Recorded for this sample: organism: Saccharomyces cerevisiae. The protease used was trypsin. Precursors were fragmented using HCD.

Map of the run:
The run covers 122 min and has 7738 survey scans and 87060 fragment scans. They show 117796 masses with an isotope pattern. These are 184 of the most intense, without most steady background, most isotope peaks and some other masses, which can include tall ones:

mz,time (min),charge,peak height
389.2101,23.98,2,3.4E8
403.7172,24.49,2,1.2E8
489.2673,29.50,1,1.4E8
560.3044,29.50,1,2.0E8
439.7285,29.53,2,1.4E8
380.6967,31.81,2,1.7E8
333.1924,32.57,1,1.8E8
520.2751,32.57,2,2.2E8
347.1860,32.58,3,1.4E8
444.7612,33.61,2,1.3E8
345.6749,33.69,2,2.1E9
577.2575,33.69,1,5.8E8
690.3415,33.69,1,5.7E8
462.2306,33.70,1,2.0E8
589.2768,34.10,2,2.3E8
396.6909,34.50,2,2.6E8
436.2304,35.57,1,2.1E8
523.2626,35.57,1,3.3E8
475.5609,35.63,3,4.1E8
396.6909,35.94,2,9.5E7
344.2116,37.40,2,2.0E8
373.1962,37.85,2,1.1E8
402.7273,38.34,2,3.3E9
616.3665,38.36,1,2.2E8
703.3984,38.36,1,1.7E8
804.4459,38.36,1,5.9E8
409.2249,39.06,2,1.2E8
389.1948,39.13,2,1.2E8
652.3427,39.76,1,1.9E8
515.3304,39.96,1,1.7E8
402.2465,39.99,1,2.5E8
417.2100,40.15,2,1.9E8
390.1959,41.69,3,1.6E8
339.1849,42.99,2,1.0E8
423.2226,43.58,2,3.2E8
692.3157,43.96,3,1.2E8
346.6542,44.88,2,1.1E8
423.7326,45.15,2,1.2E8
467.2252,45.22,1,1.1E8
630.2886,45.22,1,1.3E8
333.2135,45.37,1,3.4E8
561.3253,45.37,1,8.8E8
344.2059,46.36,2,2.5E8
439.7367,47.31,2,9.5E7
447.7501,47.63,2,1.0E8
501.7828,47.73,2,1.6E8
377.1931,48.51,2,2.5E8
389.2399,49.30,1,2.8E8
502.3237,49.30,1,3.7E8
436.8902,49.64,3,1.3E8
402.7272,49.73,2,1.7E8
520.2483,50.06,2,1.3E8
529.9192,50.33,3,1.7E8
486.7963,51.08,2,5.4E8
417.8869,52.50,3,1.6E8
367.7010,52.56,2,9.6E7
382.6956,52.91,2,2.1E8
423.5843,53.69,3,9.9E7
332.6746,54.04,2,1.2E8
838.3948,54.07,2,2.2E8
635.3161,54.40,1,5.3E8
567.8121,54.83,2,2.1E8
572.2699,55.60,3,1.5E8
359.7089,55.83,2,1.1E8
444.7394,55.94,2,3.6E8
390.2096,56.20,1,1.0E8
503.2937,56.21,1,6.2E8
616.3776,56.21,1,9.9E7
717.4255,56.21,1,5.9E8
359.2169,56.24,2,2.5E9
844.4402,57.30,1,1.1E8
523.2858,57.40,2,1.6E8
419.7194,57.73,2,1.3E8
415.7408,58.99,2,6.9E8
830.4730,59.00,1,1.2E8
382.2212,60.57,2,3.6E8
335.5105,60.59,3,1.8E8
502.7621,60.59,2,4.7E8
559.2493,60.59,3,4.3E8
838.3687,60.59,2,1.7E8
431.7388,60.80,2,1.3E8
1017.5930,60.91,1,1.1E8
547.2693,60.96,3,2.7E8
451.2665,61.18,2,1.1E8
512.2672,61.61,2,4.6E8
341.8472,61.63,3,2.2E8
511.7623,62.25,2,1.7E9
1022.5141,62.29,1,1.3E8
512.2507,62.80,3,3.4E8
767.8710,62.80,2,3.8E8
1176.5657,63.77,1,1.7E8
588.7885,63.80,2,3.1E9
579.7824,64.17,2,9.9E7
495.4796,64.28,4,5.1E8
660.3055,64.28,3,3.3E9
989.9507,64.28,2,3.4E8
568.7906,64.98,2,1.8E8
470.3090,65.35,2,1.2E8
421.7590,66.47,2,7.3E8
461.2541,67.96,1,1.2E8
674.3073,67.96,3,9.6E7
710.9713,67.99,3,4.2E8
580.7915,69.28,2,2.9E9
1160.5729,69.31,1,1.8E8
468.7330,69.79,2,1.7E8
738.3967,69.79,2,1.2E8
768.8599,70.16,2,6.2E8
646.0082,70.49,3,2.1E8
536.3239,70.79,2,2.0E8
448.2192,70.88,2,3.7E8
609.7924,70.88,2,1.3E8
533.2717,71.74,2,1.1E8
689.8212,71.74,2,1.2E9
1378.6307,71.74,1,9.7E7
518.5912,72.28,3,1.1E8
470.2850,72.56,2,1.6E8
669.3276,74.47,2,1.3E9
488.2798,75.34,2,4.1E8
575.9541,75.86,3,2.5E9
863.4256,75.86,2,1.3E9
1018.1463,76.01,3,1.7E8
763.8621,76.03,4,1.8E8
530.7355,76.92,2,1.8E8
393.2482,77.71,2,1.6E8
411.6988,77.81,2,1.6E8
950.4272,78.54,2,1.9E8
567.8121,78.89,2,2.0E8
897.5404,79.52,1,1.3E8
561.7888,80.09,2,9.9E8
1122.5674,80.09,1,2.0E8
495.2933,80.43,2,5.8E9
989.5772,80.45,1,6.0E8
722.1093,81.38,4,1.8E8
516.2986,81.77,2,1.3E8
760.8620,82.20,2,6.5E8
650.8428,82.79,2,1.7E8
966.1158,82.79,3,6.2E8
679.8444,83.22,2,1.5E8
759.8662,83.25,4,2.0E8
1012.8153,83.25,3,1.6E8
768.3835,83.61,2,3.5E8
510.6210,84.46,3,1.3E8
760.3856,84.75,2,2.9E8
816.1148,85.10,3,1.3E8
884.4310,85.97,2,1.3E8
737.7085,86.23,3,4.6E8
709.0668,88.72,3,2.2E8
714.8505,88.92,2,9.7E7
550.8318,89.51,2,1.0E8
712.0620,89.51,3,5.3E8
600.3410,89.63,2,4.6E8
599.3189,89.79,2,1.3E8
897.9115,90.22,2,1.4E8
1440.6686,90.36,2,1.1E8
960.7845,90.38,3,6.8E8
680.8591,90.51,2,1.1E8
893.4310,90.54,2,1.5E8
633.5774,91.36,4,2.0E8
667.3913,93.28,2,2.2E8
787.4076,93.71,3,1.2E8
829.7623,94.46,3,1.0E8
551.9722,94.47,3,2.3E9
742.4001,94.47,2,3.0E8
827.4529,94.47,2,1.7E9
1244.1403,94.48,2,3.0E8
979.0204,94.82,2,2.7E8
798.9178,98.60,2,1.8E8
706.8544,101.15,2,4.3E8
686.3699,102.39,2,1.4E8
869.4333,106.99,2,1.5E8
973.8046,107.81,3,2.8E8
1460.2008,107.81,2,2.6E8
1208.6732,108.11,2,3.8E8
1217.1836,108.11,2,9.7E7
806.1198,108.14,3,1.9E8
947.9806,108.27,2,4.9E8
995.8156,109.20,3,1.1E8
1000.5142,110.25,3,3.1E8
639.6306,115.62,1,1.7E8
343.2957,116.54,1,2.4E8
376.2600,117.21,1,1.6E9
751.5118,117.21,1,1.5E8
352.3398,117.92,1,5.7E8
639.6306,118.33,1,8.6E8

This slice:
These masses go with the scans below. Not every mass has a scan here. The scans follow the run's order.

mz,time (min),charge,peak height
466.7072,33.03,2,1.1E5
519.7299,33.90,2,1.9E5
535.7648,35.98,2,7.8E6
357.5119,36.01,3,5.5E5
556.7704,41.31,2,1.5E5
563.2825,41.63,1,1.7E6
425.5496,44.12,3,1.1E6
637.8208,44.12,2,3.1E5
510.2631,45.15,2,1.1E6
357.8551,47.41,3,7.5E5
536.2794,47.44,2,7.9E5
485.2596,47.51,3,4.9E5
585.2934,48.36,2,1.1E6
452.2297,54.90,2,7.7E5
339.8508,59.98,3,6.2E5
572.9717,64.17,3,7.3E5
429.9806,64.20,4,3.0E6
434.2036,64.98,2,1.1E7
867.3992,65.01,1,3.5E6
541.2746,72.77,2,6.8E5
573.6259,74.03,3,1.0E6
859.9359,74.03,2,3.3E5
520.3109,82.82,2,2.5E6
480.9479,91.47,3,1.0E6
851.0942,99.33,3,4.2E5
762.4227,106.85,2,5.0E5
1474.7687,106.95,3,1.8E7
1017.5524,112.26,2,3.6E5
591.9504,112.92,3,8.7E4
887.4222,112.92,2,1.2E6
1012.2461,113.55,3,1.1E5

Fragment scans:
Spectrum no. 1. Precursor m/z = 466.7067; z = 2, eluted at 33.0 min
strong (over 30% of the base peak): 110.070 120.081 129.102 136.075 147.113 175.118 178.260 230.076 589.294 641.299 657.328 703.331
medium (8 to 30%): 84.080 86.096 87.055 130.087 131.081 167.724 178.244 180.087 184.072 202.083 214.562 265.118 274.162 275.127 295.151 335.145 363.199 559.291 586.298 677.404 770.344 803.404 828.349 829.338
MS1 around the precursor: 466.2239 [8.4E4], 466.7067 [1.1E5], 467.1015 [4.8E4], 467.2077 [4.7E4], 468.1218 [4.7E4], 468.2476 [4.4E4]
What it could be:
1) NDNPETSR, probability 95%
Peak assignments: [(87.055, "a1"), (175.118, "y1"), (202.083, "a2"), (230.076, "b2"), (295.151, "y5^2"), (363.199, "y3"), (589.294, "y5"), (703.331, "y6")]

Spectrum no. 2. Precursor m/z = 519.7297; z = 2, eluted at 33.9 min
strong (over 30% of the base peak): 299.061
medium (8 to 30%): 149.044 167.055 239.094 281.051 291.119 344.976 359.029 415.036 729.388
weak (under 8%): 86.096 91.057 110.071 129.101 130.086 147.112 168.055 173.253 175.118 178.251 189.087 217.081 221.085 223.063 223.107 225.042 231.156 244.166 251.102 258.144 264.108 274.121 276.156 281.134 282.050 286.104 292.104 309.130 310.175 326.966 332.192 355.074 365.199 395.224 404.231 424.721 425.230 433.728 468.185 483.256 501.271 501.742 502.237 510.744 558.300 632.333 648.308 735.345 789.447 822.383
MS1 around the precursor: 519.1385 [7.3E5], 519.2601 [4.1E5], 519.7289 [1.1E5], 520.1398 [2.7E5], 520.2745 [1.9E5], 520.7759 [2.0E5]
What it could be:
1) DTSSQGMANK, probability 85%
2) something else, probability 15%
Peak assignments: [(129.101, "y1-H2O"), (130.086, "y1-NH3"), (147.112, "y1"), (189.087, "a2"), (217.081, "b2"), (286.104, "b3-H2O"), (332.192, "y3"), (648.308, "y6"), (735.345, "y7"), (822.383, "y8")]

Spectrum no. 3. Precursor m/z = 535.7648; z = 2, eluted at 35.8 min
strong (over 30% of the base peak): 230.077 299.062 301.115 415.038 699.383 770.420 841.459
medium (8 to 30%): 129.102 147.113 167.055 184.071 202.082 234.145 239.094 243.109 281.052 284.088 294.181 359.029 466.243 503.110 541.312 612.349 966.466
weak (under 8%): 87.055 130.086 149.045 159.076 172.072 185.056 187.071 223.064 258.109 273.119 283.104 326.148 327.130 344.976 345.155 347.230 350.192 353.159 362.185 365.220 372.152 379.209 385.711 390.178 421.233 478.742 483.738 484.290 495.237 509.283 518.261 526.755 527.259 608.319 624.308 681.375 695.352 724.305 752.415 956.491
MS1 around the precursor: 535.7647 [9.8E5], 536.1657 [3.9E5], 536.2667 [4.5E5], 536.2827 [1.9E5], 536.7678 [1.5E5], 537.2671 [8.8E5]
What it could be:
1) NDAASAGHISK, probability 99%
Peak assignments: [(87.055, "a1"), (129.102, "y1-H2O"), (130.086, "y1-NH3"), (147.113, "y1"), (159.076, "AS internal"), (187.071, "DA internal"), (202.082, "a2"), (230.077, "b2"), (234.145, "y2"), (258.109, "DAA internal"), (273.119, "a3"), (283.104, "b3-H2O"), (284.088, "b3-NH3"), (301.115, "b3"), (347.230, "y3"), (350.192, "y7^2"), (353.159, "SAGH internal"), (372.152, "b4"), (379.209, "AGHI internal"), (385.711, "y8^2"), (421.233, "y9^2"), (478.742, "y10^2"), (484.290, "y4"), (526.755, "p-H2O^2"), (527.259, "p-NH3^2"), (541.312, "y5"), (612.349, "y6"), (681.375, "y7-H2O"), (699.383, "y7"), (724.305, "b8"), (752.415, "y8-H2O"), (770.420, "y8"), (841.459, "y9"), (956.491, "y10")]

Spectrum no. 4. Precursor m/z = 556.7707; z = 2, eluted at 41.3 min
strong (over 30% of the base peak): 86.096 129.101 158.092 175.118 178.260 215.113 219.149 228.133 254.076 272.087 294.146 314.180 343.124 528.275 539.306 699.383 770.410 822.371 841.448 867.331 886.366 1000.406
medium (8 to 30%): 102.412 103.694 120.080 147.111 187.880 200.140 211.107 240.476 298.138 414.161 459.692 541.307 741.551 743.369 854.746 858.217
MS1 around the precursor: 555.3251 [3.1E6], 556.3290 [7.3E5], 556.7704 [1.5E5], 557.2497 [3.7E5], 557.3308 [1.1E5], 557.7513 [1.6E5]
Against scan 3, this peptide measures about 42.01 Da heavier. Shared peaks include scan 3's y1, y5, y7, y8 and y9. Shifted by that mass: that scan's b2 to 272.087, b3 to 343.124, b4 to 414.161.
What it could be:
1) [Acetyl]-NDAASAGHISK, probability 75%
2) something else, probability 25%
Peak assignments: [(86.096, "imm(L/I)"), (129.101, "y1-H2O"), (147.111, "y1"), (254.076, "b2-H2O"), (272.087, "b2"), (343.124, "b3"), (414.161, "b4"), (541.307, "y5"), (699.383, "y7"), (770.410, "y8"), (841.448, "y9")]

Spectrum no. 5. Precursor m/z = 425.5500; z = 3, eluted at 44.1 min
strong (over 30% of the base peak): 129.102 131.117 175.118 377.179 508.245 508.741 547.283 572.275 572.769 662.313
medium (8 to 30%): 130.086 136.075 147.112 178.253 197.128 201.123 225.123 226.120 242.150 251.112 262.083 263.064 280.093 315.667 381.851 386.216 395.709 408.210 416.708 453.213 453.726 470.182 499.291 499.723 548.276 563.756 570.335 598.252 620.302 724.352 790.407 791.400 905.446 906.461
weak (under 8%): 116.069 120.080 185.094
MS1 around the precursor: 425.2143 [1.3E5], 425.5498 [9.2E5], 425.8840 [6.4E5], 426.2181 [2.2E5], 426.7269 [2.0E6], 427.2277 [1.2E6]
What it could be:
1) LQQDKDGLSDR, probability 99%
Peak assignments: [(175.118, "y1"), (201.123, "LS internal"), (225.123, "b2-NH3"), (242.150, "b2"), (377.179, "y3"), (395.709, "y7^2"), (453.213, "y8^2"), (508.245, "y9-H2O^2"), (508.741, "y9-NH3^2"), (547.283, "y5"), (572.275, "y10-H2O^2"), (572.769, "y10-NH3^2"), (662.313, "y6"), (790.407, "y7"), (905.446, "y8")]

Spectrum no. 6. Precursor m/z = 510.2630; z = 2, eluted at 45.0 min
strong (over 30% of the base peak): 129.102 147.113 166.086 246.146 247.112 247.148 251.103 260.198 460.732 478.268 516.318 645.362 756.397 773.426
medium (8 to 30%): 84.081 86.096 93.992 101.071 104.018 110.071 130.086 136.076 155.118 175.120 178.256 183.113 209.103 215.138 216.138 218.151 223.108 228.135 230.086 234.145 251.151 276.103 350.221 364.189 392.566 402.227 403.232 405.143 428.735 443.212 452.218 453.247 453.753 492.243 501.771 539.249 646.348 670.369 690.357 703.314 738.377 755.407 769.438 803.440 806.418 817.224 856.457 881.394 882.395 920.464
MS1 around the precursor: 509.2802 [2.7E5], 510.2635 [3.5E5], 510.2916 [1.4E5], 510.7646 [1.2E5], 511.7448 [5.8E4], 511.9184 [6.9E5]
What it could be:
1) VM[Oxidation]QELNAAK, probability 99%
Peak assignments: [(84.081, "imm(K-NH3)"), (86.096, "imm(L/I)"), (101.071, "imm(Q)"), (129.102, "y1-H2O"), (130.086, "y1-NH3"), (147.113, "y1"), (183.113, "b2-CH4SO"), (218.151, "y2"), (247.112, "b2"), (403.232, "y4"), (428.735, "y8-CH4SO^2"), (452.218, "y8-NH3^2"), (460.732, "y8^2"), (478.268, "p-CH4SO^2"), (516.318, "y5"), (645.362, "y6"), (755.407, "y7-H2O"), (756.397, "y7-NH3"), (773.426, "y7"), (856.457, "y8-CH4SO"), (920.464, "y8")]

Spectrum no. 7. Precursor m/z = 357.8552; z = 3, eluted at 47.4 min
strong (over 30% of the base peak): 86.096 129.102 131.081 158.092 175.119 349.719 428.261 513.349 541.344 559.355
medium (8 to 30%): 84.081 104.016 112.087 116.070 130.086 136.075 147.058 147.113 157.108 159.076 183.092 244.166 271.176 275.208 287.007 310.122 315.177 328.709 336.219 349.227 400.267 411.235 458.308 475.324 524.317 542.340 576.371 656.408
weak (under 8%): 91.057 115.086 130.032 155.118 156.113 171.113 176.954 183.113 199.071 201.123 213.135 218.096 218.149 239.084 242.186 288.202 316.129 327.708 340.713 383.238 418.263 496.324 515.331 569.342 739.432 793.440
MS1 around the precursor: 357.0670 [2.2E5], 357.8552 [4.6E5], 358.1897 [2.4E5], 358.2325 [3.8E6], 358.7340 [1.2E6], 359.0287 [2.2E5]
What it could be:
1) SAC[+71.0371]YTSLKK, probability 90%
Peak assignments: [(84.081, "imm(K-NH3)"), (86.096, "imm(L/I)"), (129.102, "y1-H2O"), (130.086, "y1-NH3"), (131.081, "a2"), (136.075, "imm(Y)"), (147.113, "y1"), (159.076, "b2"), (275.208, "y2"), (475.324, "y4"), (576.371, "y5"), (739.432, "y6")]

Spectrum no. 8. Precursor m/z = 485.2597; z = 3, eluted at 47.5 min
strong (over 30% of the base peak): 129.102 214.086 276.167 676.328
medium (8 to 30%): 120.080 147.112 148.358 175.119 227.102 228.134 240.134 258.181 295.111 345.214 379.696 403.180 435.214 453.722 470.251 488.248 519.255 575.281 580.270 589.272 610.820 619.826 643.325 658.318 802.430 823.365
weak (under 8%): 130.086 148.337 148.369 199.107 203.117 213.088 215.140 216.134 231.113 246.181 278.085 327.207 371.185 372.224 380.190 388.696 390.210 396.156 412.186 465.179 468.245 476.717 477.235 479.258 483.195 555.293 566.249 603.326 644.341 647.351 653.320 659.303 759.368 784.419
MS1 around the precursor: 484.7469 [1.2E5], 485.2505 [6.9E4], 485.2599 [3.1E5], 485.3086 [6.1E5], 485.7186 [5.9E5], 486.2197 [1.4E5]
What it could be:
1) SKEGLHGTLGEPTK, probability 90%
Peak assignments: [(129.102, "y1-H2O"), (130.086, "y1-NH3"), (147.112, "y1"), (199.107, "b2-NH3"), (216.134, "b2"), (327.207, "y3-H2O"), (345.214, "y3"), (470.251, "y9^2"), (479.258, "p-H2O^3"), (555.293, "b11^2"), (610.820, "y12-H2O^2"), (619.826, "y12^2"), (784.419, "y8-H2O"), (802.430, "y8")]
Probable co-eluting peptide: FM[Oxidation]TSPDTR/2 at m/z 485.72, with y1 175.119, y2 276.167, b2 295.111, b3 396.156, b4 483.195, y4 488.248, y5 575.281, y6 676.328, y7 823.365

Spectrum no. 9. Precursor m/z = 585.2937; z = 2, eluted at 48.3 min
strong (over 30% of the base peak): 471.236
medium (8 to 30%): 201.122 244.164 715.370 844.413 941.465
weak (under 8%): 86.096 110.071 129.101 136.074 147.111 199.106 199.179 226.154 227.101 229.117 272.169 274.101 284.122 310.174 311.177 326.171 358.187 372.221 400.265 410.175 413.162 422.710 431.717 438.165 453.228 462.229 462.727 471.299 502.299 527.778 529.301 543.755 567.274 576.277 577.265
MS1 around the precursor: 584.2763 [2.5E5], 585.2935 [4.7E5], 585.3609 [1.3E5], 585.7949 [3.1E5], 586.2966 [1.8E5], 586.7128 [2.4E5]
What it could be:
1) DLPEGEEKPR, probability 99%
Peak assignments: [(86.096, "imm(L/I)"), (199.106, "PE-CO internal"), (201.122, "a2"), (226.154, "KP internal"), (227.101, "PE internal"), (229.117, "b2"), (272.169, "y2"), (284.122, "PEG internal"), (326.171, "b3"), (358.187, "y6^2"), (400.265, "y3"), (413.162, "PEGE internal"), (422.710, "y7^2"), (462.229, "y8-H2O^2"), (462.727, "y8-NH3^2"), (471.236, "y8^2"), (527.778, "y9^2"), (529.301, "y4"), (715.370, "y6"), (844.413, "y7"), (941.465, "y8")]

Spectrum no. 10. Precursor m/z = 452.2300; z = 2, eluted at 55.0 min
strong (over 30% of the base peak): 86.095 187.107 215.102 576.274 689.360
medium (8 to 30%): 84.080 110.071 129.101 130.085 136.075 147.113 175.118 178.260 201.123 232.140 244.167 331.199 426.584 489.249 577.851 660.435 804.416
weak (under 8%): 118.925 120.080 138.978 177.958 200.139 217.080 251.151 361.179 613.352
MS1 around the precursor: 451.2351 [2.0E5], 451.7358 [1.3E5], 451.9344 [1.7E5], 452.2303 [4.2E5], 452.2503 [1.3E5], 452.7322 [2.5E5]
What it could be:
1) DVLSQEGR, probability 99%
Peak assignments: [(86.095, "imm(L/I)"), (175.118, "y1"), (187.107, "a2"), (201.123, "LS internal"), (215.102, "b2"), (232.140, "y2"), (361.179, "y3"), (489.249, "y4"), (576.274, "y5"), (689.360, "y6")]

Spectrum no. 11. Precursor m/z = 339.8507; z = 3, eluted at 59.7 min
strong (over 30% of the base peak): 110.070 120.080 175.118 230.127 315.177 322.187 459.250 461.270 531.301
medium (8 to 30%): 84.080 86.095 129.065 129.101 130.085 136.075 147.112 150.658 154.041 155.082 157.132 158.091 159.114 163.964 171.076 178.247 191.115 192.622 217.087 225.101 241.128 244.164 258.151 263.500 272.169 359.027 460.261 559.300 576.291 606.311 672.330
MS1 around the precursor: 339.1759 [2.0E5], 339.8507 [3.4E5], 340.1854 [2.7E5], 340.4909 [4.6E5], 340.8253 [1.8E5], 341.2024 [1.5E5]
What it could be:
1) TRGPFHFR, probability 99%
Peak assignments: [(110.070, "imm(H)"), (120.080, "imm(F)"), (155.082, "GP internal"), (158.091, "b3^2"), (175.118, "y1"), (230.127, "y3^2"), (241.128, "b2-NH3"), (258.151, "b2"), (315.177, "b3"), (322.187, "y2"), (459.250, "y3"), (531.301, "a5"), (559.300, "b5"), (606.311, "y4")]

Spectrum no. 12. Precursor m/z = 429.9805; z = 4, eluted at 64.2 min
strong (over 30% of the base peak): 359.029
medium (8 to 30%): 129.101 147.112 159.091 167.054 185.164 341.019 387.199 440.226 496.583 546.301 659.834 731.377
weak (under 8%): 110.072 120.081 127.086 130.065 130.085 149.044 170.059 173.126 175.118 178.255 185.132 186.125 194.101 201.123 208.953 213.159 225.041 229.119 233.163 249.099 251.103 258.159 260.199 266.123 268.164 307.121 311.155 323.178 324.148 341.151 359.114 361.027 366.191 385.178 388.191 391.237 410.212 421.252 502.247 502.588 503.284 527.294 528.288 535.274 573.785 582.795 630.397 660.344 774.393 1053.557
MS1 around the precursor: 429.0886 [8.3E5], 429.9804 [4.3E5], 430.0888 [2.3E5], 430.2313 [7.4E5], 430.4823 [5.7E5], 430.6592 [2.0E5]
What it could be:
1) LVWHQHGKPQDMLK, probability 99%
Peak assignments: [(110.072, "imm(H)"), (129.101, "y1-H2O"), (130.085, "y1-NH3"), (147.112, "y1"), (159.091, "imm(W)"), (185.164, "a2"), (213.159, "b2"), (260.199, "y2"), (366.191, "y6^2"), (391.237, "y3"), (440.226, "y11^3"), (502.247, "y12^3"), (535.274, "y13^3"), (582.795, "y10-NH3^2"), (659.834, "y11^2"), (731.377, "y6"), (1053.557, "y9")]

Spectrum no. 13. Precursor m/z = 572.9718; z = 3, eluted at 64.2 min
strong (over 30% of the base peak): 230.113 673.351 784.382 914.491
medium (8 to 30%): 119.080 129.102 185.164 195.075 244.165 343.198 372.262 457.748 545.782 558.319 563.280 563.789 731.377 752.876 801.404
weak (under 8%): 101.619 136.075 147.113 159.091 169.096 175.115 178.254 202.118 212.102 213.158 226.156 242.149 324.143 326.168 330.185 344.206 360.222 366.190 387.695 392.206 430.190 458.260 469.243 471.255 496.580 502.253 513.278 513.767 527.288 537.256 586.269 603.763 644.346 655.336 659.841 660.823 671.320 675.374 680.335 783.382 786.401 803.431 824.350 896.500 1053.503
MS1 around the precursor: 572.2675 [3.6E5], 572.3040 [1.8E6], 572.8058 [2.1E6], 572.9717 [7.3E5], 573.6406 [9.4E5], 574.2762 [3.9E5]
The same neutral mass as scan 12, at another charge and at about the same time. Shared peaks include that scan's b2, y1, y6, y6^2, y11^2 and y12^3.
What it could be:
1) LVWHQHGKPQDMLK, probability 90%
Peak assignments: [(129.102, "y1-H2O"), (147.113, "y1"), (159.091, "imm(W)"), (185.164, "a2"), (213.158, "b2"), (366.190, "y6^2"), (392.206, "b6-H2O^2"), (502.253, "y12^3"), (527.288, "y9^2"), (655.336, "b11-NH3^2"), (659.841, "y11^2"), (731.377, "y6"), (752.876, "y12^2"), (784.382, "b6-NH3"), (801.404, "b6")]

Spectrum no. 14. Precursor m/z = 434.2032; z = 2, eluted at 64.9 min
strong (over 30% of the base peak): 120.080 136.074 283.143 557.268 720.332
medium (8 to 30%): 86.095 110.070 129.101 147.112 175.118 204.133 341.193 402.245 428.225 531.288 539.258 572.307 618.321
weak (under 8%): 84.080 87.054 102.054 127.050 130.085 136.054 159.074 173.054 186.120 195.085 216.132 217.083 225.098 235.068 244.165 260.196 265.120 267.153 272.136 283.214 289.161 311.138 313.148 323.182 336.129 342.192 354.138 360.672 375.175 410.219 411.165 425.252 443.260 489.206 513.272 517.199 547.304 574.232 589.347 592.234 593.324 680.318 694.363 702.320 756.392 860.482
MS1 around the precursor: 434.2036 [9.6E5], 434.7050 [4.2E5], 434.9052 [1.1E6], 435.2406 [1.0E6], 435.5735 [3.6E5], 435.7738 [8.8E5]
What it could be:
1) FYESHGK, probability 99%
Peak assignments: [(84.080, "imm(K-NH3)"), (102.054, "imm(E)"), (110.070, "imm(H)"), (120.080, "imm(F)"), (129.101, "y1-H2O"), (130.085, "y1-NH3"), (136.074, "imm(Y)"), (147.112, "y1"), (204.133, "y2"), (217.083, "ES internal"), (225.098, "SH internal"), (283.143, "a2"), (311.138, "b2"), (323.182, "y3-H2O"), (336.129, "ESH-H2O internal"), (341.193, "y3"), (354.138, "ESH internal"), (360.672, "y6^2"), (410.219, "y4-H2O"), (411.165, "ESHG internal"), (428.225, "y4"), (539.258, "y5-H2O"), (557.268, "y5"), (702.320, "y6-H2O"), (720.332, "y6")]

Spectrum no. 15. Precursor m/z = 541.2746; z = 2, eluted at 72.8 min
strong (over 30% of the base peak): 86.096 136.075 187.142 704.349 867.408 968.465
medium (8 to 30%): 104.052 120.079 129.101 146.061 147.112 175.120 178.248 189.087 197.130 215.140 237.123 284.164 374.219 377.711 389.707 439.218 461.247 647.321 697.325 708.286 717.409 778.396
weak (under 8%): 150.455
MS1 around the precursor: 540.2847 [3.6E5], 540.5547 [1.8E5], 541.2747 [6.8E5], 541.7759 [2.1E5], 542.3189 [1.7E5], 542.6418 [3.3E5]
What it could be:
1) ITYGWSAGAR, probability 99%
Peak assignments: [(86.096, "imm(L/I)"), (136.075, "imm(Y)"), (175.120, "y1"), (187.142, "a2"), (197.130, "b2-H2O"), (215.140, "b2"), (374.219, "y4"), (461.247, "y5"), (647.321, "y6"), (704.349, "y7"), (867.408, "y8"), (968.465, "y9")]

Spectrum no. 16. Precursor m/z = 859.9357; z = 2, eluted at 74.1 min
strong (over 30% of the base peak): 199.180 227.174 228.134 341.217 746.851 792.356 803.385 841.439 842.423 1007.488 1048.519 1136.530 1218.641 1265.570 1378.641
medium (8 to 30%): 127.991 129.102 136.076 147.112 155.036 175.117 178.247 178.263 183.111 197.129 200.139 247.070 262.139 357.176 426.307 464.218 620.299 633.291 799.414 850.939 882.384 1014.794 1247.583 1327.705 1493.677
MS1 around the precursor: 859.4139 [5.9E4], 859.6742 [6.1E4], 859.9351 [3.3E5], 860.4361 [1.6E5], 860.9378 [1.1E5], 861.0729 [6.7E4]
What it could be:
1) ILNIEESKGDLNMDK, probability 99%
Peak assignments: [(129.102, "y1-H2O"), (147.112, "y1"), (199.180, "a2"), (200.139, "LN-CO internal"), (227.174, "b2"), (228.134, "LN internal"), (262.139, "y2"), (341.217, "b3"), (357.176, "NIE internal"), (620.299, "y5"), (633.291, "y11^2"), (746.851, "y13^2"), (792.356, "y7"), (799.414, "b7"), (803.385, "y14^2"), (850.939, "p-H2O^2"), (1007.488, "y9"), (1136.530, "y10"), (1265.570, "y11"), (1378.641, "y12")]

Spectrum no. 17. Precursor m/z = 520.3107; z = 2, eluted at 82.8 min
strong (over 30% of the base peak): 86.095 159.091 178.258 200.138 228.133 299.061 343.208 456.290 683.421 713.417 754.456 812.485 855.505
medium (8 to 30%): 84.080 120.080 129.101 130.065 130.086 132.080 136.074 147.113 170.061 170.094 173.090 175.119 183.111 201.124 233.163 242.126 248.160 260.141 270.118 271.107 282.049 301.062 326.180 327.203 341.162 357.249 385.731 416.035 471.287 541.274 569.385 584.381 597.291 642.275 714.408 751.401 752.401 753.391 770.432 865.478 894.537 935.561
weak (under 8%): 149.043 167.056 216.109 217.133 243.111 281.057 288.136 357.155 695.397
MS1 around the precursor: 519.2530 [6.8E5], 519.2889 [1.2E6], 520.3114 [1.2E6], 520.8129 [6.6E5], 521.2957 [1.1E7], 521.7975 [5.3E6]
What it could be:
1) NLVEINPLK, probability 99%
Peak assignments: [(84.080, "imm(K-NH3)"), (86.095, "imm(L/I)"), (129.101, "y1-H2O"), (130.086, "y1-NH3"), (147.113, "y1"), (200.138, "a2"), (228.133, "b2"), (327.203, "b3"), (357.249, "y3"), (471.287, "y4"), (584.381, "y5"), (695.397, "y6-H2O"), (713.417, "y6"), (812.485, "y7")]

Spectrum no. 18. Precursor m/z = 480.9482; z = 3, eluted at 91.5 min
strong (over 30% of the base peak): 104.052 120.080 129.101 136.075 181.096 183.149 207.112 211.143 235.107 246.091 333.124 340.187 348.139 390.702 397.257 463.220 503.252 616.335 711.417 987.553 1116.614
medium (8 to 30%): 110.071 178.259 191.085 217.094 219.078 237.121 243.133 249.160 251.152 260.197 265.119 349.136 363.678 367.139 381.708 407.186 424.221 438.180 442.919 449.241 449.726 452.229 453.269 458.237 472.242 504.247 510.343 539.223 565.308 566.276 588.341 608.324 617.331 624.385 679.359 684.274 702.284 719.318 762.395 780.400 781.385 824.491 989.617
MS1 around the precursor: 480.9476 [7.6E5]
What it could be: unidentified

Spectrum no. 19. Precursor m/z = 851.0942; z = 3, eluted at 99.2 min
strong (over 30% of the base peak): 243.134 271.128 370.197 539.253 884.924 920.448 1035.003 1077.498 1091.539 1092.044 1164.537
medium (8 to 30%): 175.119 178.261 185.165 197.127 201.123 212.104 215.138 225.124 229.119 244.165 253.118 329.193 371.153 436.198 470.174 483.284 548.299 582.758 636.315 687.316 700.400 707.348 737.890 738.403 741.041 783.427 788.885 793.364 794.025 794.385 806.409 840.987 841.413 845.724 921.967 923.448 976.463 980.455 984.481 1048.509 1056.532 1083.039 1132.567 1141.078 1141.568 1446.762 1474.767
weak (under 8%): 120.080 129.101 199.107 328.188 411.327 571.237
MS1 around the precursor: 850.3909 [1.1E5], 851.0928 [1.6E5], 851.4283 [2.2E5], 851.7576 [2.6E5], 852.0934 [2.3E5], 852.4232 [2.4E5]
What it could be: unassigned

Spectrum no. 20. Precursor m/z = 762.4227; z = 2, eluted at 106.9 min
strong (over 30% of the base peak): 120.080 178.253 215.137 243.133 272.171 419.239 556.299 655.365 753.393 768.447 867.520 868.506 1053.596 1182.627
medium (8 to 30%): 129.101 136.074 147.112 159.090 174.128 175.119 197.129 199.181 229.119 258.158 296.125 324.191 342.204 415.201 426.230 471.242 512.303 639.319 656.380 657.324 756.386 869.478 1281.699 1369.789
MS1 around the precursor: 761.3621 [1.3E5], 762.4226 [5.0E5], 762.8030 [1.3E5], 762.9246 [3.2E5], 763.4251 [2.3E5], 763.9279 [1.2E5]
What it could be:
1) ELVEWVLVHFPR, probability 99%
Peak assignments: [(120.080, "imm(F)"), (159.090, "imm(W)"), (175.119, "y1"), (215.137, "a2"), (229.119, "VE internal"), (243.133, "b2"), (272.171, "y2"), (324.191, "b3-H2O"), (342.204, "b3"), (419.239, "y3"), (471.242, "b4"), (556.299, "y4"), (639.319, "b5-H2O"), (655.365, "y5"), (657.324, "b5"), (756.386, "b6"), (768.447, "y6"), (867.520, "y7"), (869.478, "b7"), (1053.596, "y8"), (1182.627, "y9"), (1281.699, "y10")]

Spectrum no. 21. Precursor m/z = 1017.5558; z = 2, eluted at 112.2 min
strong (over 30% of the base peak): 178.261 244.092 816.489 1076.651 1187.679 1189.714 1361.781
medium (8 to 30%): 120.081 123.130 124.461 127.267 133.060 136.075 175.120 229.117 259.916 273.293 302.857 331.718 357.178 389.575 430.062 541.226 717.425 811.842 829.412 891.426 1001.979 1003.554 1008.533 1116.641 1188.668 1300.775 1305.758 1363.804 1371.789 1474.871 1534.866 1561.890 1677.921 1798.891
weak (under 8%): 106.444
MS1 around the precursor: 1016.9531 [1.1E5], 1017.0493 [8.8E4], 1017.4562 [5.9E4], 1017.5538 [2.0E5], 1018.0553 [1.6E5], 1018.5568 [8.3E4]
What it could be:
1) QVQGSYAIALETLQLLMR, probability 90%
Peak assignments: [(136.075, "imm(Y)"), (175.120, "y1"), (829.412, "b8-H2O"), (1003.554, "y8"), (1008.533, "p-H2O^2"), (1116.641, "y9"), (1187.679, "y10"), (1300.775, "y11"), (1371.789, "y12"), (1534.866, "y13")]
Probable co-eluting peptide: DQLDSIGDLFIVQLSTIR/2 at m/z 1017.05, with b2 244.092, b3 357.178, y6 717.425, y7 816.489, y9 1076.651, y12 1361.781, y14 1561.890

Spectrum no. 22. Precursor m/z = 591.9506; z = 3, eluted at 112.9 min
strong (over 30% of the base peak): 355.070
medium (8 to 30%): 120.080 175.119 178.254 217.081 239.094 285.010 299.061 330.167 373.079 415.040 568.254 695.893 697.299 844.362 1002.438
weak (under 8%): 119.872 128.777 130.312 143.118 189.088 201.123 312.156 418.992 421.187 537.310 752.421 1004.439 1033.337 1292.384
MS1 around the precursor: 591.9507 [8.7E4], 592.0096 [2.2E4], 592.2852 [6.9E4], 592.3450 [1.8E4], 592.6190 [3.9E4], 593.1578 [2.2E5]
What it could be:
1) SELSEILSAFEFMDR, probability 99%
Peak assignments: [(120.080, "imm(F)"), (175.119, "y1"), (189.088, "a2"), (217.081, "b2"), (312.156, "b3-H2O"), (330.167, "b3"), (421.187, "y3"), (568.254, "y4"), (697.299, "y5"), (844.362, "y6"), (1002.438, "y8")]

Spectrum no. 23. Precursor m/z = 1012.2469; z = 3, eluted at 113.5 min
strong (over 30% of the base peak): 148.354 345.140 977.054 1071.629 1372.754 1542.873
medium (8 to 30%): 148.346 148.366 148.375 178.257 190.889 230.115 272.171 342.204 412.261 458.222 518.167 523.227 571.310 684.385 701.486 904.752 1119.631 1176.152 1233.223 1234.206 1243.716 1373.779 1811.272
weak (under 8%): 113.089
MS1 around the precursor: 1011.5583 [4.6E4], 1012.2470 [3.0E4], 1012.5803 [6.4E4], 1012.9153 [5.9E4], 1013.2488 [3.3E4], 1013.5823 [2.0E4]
What it could be:
1) TQDLLLLDVAPLSLGIETAGGVMTKLIPR, probability 90%
Peak assignments: [(230.115, "b2"), (272.171, "y2"), (342.204, "DLL internal"), (345.140, "b3"), (458.222, "b4"), (571.310, "b5"), (684.385, "b6"), (977.054, "y19^2"), (1071.629, "y10"), (1119.631, "y22^2"), (1176.152, "y23^2"), (1243.716, "y12"), (1372.754, "y13"), (1373.779, "b27-NH3^2"), (1542.873, "y15")]

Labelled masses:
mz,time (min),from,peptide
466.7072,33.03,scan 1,NDNPETSR
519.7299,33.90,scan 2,DTSSQGMANK
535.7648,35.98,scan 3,NDAASAGHISK
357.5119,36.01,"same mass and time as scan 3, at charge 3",NDAASAGHISK
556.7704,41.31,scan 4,[Acetyl]-NDAASAGHISK (uncertain)
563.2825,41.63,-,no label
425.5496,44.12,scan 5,LQQDKDGLSDR
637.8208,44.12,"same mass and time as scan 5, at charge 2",LQQDKDGLSDR
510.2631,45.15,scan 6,VM[Oxidation]QELNAAK
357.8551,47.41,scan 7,SAC[+71.0371]YTSLKK
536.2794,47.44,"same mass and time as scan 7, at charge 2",SAC[+71.0371]YTSLKK
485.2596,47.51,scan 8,SKEGLHGTLGEPTK
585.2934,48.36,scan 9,DLPEGEEKPR
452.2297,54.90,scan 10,DVLSQEGR
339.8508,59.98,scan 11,TRGPFHFR
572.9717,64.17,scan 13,LVWHQHGKPQDMLK
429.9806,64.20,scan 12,LVWHQHGKPQDMLK
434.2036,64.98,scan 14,FYESHGK
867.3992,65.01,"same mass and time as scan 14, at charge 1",FYESHGK
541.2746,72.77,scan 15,ITYGWSAGAR
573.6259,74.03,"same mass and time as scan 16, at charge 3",ILNIEESKGDLNMDK
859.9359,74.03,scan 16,ILNIEESKGDLNMDK
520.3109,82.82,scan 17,NLVEINPLK
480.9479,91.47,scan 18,no label
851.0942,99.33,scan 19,no label
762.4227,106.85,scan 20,ELVEWVLVHFPR
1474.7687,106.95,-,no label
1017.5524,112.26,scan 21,QVQGSYAIALETLQLLMR
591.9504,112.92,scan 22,SELSEILSAFEFMDR
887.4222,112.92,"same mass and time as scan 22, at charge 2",SELSEILSAFEFMDR
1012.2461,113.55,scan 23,TQDLLLLDVAPLSLGIETAGGVMTKLIPR